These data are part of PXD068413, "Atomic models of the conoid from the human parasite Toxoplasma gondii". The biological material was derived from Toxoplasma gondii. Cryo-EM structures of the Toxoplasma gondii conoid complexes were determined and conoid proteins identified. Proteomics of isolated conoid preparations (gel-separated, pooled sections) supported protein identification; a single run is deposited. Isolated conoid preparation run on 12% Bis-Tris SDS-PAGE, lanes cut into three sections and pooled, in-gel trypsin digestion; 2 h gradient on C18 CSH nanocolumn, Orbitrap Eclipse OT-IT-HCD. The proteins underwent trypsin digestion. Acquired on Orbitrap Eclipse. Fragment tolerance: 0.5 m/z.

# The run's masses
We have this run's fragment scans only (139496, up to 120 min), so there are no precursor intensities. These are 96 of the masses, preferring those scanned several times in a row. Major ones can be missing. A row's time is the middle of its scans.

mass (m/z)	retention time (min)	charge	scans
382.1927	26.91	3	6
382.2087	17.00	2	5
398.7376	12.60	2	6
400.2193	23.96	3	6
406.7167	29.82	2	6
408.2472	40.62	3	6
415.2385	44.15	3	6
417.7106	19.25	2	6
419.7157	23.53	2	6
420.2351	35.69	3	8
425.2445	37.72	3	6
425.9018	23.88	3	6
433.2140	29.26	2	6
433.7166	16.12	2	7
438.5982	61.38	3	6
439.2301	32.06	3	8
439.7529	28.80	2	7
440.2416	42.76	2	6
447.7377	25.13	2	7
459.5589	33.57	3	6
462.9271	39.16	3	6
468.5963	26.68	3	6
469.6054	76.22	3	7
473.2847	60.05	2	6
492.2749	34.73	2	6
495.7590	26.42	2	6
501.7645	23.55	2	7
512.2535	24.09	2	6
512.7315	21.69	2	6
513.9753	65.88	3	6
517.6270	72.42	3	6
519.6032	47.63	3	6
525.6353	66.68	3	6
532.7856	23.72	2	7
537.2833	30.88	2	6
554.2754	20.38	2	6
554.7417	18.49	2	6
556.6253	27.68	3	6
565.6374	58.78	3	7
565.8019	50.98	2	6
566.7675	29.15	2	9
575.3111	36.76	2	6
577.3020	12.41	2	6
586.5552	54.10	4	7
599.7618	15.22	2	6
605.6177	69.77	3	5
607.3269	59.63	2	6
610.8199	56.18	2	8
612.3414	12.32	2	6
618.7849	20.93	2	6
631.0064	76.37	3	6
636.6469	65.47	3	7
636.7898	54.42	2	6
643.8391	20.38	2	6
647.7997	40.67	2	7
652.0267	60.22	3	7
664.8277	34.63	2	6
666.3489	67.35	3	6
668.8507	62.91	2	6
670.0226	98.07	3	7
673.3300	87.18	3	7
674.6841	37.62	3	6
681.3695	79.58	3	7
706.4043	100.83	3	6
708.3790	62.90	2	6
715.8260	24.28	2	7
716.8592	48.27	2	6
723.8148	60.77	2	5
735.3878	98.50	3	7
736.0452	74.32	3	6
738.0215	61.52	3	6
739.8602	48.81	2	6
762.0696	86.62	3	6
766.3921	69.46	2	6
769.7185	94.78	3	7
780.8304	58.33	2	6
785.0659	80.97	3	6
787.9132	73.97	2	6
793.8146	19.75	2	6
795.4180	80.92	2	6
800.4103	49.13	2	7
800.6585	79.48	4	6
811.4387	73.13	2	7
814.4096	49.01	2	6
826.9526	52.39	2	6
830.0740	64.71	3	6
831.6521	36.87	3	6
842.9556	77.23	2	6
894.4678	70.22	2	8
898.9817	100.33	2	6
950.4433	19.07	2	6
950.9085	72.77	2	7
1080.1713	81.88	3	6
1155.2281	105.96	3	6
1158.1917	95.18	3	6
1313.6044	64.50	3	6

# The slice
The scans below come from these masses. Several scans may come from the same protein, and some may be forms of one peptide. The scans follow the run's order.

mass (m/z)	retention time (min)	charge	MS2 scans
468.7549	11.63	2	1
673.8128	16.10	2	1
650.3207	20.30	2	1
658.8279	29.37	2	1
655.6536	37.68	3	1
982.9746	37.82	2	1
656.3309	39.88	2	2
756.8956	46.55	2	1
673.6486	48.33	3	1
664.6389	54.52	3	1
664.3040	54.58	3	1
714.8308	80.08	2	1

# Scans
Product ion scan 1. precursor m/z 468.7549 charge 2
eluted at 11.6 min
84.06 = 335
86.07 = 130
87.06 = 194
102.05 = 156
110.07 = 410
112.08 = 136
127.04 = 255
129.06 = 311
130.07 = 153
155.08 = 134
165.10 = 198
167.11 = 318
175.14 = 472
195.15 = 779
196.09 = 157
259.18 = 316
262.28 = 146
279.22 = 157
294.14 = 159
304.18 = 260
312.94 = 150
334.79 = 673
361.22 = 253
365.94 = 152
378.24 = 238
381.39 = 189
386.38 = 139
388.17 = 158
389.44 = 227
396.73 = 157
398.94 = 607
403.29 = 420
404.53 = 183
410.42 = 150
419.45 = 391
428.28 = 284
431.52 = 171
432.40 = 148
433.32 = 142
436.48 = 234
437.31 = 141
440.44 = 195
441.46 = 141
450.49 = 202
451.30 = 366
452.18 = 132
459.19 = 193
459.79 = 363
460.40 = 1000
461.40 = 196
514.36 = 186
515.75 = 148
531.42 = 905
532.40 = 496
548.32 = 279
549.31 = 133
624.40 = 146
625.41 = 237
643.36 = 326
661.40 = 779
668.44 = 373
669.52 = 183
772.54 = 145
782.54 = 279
Fragment assignments: 175.14: y1 +R | 262.28: y2 +S | 361.22: y3 +V | 531.42: y5 +AV | 668.44: y6 +H | 334.79: y6^2 | 782.54: y7 +N | 440.44: y8^2 +P | 155.08: b2 +GP | 514.36: y5-NH3 | 388.17: b4-H2O | 127.04: a2 | 378.24: a4 | 459.79: precursor-H2O^2 | 110.07: imm(H) | 669.52: y6 iso1
Best match: GPNHAVVSR
Confidence: 99%
Alternatives: none found

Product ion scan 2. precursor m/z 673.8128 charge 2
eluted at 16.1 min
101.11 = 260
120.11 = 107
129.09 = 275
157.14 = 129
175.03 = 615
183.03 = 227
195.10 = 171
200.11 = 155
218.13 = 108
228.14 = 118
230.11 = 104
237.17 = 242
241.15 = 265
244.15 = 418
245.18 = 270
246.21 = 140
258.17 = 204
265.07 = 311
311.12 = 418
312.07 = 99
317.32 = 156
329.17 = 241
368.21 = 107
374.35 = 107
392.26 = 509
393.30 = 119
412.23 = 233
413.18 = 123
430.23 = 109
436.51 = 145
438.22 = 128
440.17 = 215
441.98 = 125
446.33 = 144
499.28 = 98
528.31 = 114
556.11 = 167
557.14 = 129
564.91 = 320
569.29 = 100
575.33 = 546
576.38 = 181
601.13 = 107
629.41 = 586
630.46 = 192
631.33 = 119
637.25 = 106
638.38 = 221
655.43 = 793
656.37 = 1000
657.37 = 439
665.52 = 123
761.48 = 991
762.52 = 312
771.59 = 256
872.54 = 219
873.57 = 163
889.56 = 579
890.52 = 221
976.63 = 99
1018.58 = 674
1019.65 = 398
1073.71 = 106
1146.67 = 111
Fragment assignments: 175.03: y1 +R | 246.21: y2 +A | 317.32: y3 +A | 446.33: y4 +E | 575.33: y5 +E | 761.48: y7 +SV | 889.56: y8 +Q | 1018.58: y9 +E | 1146.67: y10 +Q | 329.17: b3 +EAQ | 157.14: y1-H2O | 228.14: y2-H2O | 311.12: b3-H2O | 440.17: b4-H2O | 569.29: b5-NH3 | 655.43: b6-H2O | 430.23: a4 | 656.37: b6-NH3 or y6-H2O | 576.38: y5 iso1 | 762.52: y7 iso1 | 890.52: y8 iso1 | 1019.65: y9 iso1
Best match: EAQEQSVEEAAR
Confidence: 99%
Alternatives: none found

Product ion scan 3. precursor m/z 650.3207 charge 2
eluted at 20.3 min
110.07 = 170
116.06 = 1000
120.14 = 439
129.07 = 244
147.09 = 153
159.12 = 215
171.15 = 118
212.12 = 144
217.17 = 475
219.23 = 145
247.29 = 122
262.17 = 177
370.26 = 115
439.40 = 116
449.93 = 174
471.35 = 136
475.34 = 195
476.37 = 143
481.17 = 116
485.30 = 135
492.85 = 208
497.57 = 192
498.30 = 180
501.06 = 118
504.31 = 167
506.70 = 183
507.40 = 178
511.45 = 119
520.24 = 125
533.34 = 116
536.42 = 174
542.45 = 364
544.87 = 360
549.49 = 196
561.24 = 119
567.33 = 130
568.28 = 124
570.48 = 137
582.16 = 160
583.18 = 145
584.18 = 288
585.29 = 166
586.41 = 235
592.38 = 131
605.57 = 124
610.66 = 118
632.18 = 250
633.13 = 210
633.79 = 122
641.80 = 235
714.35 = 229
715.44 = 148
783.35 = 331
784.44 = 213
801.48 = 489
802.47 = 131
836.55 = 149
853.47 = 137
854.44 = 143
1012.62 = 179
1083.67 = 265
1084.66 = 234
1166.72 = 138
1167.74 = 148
Fragment assignments: 116.06: y1 +P | 217.17: y2 +T | 247.29: b2 +VF | 485.30: b4 +TH | 801.48: b7 +TQS | 1012.62: b9 +PN | 1083.67: b10 +A | 542.45: b10^2 | 1166.72: b11-H2O | 219.23: a2 | 586.41: b5 or y6 | 714.35: y7 or b6 | 110.07: imm(H) | 120.14: imm(F) | 802.47: b7 iso1
Best match: VFTHTQSPNATP
Confidence: 99%
Alternatives: none found

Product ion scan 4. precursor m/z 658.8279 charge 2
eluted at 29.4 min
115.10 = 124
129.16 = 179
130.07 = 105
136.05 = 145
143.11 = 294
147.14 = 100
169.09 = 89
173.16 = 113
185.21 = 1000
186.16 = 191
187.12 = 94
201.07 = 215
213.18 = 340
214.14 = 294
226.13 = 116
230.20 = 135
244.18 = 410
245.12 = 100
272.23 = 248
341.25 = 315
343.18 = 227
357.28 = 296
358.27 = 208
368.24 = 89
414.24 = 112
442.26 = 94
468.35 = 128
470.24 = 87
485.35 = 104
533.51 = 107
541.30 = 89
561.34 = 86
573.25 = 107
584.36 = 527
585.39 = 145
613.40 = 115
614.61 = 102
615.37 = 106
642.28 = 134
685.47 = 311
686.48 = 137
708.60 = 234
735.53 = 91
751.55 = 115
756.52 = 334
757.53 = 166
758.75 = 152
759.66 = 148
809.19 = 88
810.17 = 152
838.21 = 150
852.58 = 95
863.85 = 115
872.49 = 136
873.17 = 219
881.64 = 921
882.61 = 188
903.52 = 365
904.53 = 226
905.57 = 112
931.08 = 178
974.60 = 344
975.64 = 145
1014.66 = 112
Fragment assignments: 147.14: y1 +K | 244.18: y2 +P | 584.36: y5 +PQD | 685.47: y6 +T | 756.52: y7 +A | 903.52: y8 +F | 974.60: y9 +A | 143.11: b2 +AA | 214.14: b3 +A | 343.18: b4 +E | 414.24: b5 +A | 561.34: b6 +F | 129.16: y1-H2O | 341.25: y3-H2O | 470.24: y4-NH3 | 115.10: a2 | 585.39: y5 iso1 | 686.48: y6 iso1 | 757.53: y7 iso1 | 904.53: y8 iso1 | 975.64: y9 iso1
Best match: AAAEAFATPQDPK
Confidence: 99%
Alternatives: none found

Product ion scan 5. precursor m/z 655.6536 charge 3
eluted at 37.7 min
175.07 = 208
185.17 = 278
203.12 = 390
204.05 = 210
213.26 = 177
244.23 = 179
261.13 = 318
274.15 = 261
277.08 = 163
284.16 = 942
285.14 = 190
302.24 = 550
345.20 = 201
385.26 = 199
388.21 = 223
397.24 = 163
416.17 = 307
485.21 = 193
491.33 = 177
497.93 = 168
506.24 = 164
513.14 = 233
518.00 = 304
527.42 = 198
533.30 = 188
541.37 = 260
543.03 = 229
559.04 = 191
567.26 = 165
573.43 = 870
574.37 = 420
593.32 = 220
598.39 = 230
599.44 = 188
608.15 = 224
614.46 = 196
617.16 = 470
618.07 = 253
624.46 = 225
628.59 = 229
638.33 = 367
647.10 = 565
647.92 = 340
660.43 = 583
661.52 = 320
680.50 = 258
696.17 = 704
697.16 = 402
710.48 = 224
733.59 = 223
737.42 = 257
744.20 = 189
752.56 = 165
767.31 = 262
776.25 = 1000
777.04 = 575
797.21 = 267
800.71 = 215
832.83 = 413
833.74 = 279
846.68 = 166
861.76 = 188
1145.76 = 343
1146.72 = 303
Fragment assignments: 385.26: y3 +PIR | 660.43: y5 +M(+15.99)K | 1145.76: y10 | 573.43: y10^2 | 617.16: y11^2 +S | 696.17: y13^2 +AS | 776.25: y14^2 +C(+57.02) | 518.00: y14^3 | 832.83: y15^2 +L | 203.12: b2 +DS | 302.24: b3 +V | 185.17: b2-H2O | 284.16: b3-H2O | 397.24: b4-H2O | 274.15: a3 | 175.07: y1 or a2 | 661.52: y5 iso1 | 1146.72: y10 iso1
Best match: DSVLC(+57.02)ASSPTSAEM(+15.99)KPIR
Confidence: 99%
Alternatives: none found

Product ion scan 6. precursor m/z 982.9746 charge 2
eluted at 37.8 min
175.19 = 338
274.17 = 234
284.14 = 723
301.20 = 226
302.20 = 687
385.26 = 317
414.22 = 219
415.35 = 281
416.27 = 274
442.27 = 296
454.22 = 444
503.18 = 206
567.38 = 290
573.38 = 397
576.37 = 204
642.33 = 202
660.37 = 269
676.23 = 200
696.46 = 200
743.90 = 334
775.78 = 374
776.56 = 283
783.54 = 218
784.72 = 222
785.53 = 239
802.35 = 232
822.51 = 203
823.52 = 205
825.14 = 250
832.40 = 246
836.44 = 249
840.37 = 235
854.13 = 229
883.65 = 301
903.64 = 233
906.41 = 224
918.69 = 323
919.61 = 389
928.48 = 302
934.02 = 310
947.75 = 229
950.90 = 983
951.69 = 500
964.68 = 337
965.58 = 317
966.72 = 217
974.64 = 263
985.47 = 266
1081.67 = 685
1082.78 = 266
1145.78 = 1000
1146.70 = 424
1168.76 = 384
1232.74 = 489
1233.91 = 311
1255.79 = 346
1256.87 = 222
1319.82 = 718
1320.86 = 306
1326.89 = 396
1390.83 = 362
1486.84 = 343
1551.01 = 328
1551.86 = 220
The same neutral mass as scan 5, at another charge and at about the same time. Recurring here: scan 5's b3, y3, y10, y10^2 and y15^2.
Fragment assignments: 385.26: y3 +PIR | 947.75: y8 | 1145.78: y10 +PT | 573.38: y10^2 | 1232.74: y11 +S | 1319.82: y12 +S | 1390.83: y13 +A | 1551.01: y14 +C(+57.02) | 832.40: y15^2 +L | 302.20: b3 +DSV | 415.35: b4 +L | 823.52: y15-H2O^2 | 284.14: b3-H2O | 802.35: b8-H2O | 274.17: a3 | 175.19: y1 or a2 | 660.37: y5 or y12^2 | 1146.70: y10 iso1 | 1233.91: y11 iso1 | 1320.86: y12 iso1 | 1551.86: y14 iso1
Best match: DSVLC(+57.02)ASSPTSAEM(+15.99)KPIR
Confidence: 99%
Alternatives: none found

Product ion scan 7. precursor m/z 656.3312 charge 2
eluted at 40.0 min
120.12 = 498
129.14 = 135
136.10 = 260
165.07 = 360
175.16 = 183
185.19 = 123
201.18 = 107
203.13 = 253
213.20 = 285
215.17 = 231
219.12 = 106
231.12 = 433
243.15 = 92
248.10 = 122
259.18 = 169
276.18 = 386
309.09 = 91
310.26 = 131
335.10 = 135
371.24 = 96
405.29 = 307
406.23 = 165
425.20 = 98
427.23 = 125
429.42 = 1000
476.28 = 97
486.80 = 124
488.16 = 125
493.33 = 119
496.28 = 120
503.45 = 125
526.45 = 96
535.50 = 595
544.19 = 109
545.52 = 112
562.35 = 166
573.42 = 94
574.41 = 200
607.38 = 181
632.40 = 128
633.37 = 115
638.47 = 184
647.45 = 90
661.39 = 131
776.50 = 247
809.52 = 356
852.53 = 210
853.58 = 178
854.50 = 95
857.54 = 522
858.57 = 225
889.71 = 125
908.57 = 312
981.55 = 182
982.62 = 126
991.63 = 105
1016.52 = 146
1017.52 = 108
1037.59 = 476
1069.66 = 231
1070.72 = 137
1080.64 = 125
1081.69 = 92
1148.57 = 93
Fragment assignments: 175.16: y1 +R | 503.45: y4 +SIQ | 632.40: y5 +E | 857.54: y7 +PQ | 429.42: y7^2 | 486.80: y8^2 +D | 1069.66: y9 +P | 535.50: y9^2 | 243.15: b2 +EL | 809.52: b7 | 991.63: b9-H2O | 215.17: a2 | 427.23: a4 | 647.45: precursor-H2O^2 | 858.57: y7 iso1 | 1070.72: y9 iso1
Best match: ELPDPQESIQR
Confidence: 99%
Alternatives: none found

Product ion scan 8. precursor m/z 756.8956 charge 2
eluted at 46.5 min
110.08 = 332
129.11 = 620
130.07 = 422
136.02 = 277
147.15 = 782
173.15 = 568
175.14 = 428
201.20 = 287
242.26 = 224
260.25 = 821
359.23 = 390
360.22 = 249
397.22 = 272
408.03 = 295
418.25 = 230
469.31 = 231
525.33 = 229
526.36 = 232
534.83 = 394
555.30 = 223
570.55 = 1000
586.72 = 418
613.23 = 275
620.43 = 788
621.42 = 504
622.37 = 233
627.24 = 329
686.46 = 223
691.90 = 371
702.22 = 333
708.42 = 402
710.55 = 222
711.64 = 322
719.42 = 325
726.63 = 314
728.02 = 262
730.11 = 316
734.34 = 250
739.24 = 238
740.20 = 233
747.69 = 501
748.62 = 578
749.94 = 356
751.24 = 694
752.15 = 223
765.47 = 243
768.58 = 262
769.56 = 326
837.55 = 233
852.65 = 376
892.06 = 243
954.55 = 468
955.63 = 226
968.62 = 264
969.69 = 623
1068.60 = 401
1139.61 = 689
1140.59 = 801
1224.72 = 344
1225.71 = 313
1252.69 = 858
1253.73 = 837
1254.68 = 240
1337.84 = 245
Fragment assignments: no assignments
Best match: not identified

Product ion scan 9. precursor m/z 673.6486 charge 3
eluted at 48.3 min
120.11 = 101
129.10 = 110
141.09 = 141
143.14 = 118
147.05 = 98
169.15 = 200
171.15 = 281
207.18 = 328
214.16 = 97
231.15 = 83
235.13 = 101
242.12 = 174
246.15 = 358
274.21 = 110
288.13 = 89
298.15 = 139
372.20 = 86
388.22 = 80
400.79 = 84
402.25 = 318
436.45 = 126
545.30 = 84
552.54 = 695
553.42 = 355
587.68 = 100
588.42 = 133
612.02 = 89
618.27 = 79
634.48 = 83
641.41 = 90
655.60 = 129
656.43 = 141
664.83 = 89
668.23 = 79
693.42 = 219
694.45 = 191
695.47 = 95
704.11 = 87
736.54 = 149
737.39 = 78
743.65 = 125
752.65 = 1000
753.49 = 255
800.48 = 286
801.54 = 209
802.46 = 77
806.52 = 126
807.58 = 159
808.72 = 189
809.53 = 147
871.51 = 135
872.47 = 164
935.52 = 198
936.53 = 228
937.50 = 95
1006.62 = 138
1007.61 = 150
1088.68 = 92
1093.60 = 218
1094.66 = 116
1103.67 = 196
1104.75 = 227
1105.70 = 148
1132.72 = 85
Fragment assignments: 147.05: y1 +K | 634.48: y6 | 872.47: y8 +TH | 1088.68: y10 +SE | 618.27: y11^2 +F | 704.11: y13^2 +GN | 752.65: y14^2 +P | 274.21: b2 +C(+57.02)L | 402.25: b3 +Q | 736.54: b13^2 | 936.53: b17^2 | 129.10: y1-H2O | 246.15: a2 | 120.11: imm(F)
Best match: C(+57.02)LQLPGNFSETHSEEAAK via the M+1 peak
Confidence: 99%
Alternatives: none found

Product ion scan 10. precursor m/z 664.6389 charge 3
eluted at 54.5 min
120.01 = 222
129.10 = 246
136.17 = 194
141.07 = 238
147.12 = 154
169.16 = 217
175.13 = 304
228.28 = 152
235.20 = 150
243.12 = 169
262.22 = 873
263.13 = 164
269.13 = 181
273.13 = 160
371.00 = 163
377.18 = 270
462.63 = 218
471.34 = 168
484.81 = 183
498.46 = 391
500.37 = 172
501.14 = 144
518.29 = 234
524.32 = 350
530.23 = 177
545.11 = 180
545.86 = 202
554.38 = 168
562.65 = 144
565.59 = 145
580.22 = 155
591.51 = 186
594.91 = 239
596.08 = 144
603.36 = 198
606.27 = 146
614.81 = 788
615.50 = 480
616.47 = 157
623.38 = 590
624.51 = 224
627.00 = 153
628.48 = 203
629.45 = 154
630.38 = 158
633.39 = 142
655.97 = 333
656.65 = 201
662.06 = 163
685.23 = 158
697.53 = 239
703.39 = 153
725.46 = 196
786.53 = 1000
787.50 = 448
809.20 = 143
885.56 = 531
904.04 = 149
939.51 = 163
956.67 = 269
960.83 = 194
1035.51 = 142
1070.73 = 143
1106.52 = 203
Fragment assignments: 175.13: y1 +R | 262.22: y2 +S | 377.18: y3 +D | 524.32: y4 +F | 623.38: y5 +V | 786.53: y6 +Y | 885.56: y7 +V | 1070.73: y9 +GQ | 960.83: y16^2 | 169.16: b2 +AP | 1106.52: b10 | 603.36: b11^2 +V | 498.46: y8-H2O^2 | 725.46: b13-H2O^2 | 141.07: a2 | 120.01: imm(F) | 136.17: imm(Y) | 624.51: y5 iso1 | 787.50: y6 iso1
Best match: APFC(+57.02)DKDSGQVYVFDSR via the M+1 peak
Confidence: 99%
Alternatives: none found

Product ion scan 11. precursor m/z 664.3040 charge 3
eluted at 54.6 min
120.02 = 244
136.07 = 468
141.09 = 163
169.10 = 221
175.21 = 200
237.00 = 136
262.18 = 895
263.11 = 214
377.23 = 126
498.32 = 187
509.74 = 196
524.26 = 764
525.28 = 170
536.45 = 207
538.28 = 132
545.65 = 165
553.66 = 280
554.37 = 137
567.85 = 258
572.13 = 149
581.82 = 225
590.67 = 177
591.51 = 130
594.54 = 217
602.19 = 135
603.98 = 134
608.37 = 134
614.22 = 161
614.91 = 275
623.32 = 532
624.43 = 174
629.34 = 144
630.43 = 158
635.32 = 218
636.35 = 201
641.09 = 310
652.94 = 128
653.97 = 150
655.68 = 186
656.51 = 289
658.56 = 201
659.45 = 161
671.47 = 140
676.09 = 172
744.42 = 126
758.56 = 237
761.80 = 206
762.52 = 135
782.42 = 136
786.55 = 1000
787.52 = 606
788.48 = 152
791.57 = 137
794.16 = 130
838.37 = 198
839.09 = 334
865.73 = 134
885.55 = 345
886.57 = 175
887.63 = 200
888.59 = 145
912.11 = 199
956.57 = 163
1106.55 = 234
Fragment assignments: 175.21: y1 +R | 262.18: y2 +S | 377.23: y3 +D | 524.26: y4 +F | 623.32: y5 +V | 786.55: y6 +Y | 885.55: y7 +V | 758.56: y13^2 | 838.37: y14^2 +C(+57.02) | 912.11: y15^2 +F | 641.09: y16^3 +P | 169.10: b2 +AP | 1106.55: b10 | 865.73: b15^2 | 141.09: a2 | 658.56: precursor-H2O^3 | 120.02: imm(F) | 136.07: imm(Y) | 525.28: y4 iso1 | 624.43: y5 iso1 | 787.52: y6 iso1 | 886.57: y7 iso1
Best match: APFC(+57.02)DKDSGQVYVFDSR
Confidence: 99%
Alternatives: none found

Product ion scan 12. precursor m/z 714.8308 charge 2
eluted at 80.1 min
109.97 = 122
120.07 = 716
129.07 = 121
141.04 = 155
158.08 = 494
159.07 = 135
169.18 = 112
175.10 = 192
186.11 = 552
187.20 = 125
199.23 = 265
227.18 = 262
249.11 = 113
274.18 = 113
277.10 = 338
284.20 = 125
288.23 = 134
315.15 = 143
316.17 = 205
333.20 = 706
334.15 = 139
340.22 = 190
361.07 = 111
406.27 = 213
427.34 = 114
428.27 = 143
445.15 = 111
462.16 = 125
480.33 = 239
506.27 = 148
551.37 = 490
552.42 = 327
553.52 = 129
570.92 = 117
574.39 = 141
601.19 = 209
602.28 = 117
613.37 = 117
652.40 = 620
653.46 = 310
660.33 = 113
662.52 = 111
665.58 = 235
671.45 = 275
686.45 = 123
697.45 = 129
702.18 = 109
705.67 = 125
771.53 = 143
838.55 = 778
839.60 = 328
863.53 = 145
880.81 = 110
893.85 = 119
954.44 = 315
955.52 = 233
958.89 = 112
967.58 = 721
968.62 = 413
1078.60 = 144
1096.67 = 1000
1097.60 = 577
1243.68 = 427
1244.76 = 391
Fragment assignments: 175.10: y1 +R | 480.33: y4 +FAS | 551.37: y5 +A | 652.40: y6 +T | 838.55: y7 +W | 967.58: y8 +E | 1096.67: y9 +E | 1243.68: y10 +F | 186.11: b2 +NA | 462.16: b4 +FE | 169.18: b2-NH3 | 316.17: b3-NH3 | 445.15: b4-NH3 | 574.39: b5-NH3 | 158.08: a2 | 315.15: b3-H2O or y3-H2O | 333.20: b3 or y3 | 1078.60: y9-H2O or b9-H2O | 120.07: imm(F) | 653.46: y6 iso1 | 839.60: y7 iso1 | 968.62: y8 iso1 | 1097.60: y9 iso1 | 1244.76: y10 iso1
Best match: NAFEEWTAFASR
Confidence: 99%
Alternatives: none found

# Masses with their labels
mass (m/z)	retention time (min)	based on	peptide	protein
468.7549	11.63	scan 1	GPNHAVVSR	TF of Bos taurus, a contaminant
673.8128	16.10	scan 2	EAQEQSVEEAAR	Uncharacterized protein (A0A125YTB1)
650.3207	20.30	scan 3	VFTHTQSPNATP	Uncharacterized protein (A0A125YTB1)
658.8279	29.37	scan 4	AAAEAFATPQDPK	Uncharacterized protein (A0A125YTB1)
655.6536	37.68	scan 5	DSVLC(+57.02)ASSPTSAEM(+15.99)KPIR	Uncharacterized protein (A0A125YTB1)
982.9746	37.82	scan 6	DSVLC(+57.02)ASSPTSAEM(+15.99)KPIR	Uncharacterized protein (A0A125YTB1)
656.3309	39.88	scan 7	ELPDPQESIQR	TF of Bos taurus, a contaminant
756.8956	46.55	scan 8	not assigned	-
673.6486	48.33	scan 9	C(+57.02)LQLPGNFSETHSEEAAK via the M+1 peak	Uncharacterized protein (A0A125YTB1)
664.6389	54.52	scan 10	APFC(+57.02)DKDSGQVYVFDSR via the M+1 peak	Uncharacterized protein (A0A125YTB1)
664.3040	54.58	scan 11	APFC(+57.02)DKDSGQVYVFDSR	Uncharacterized protein (A0A125YTB1)
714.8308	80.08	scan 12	NAFEEWTAFASR	Uncharacterized protein (A0A125YTB1)

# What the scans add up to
- Scans 1 and 7: 2 peptides of Serotransferrin (TF, Q29443, Bos taurus), a common contaminant. These scans cover residues 156-166 and 608-616 of its 704 residues.
- Scans 2, 3, 4, 5, 6, 9, 10, 11 and 12: 7 peptides of Uncharacterized protein (TGME49_320015, A0A125YTB1). These scans cover residues 175-192, 237-266, 308-320, 342-370 and 378-389 of its 389 residues.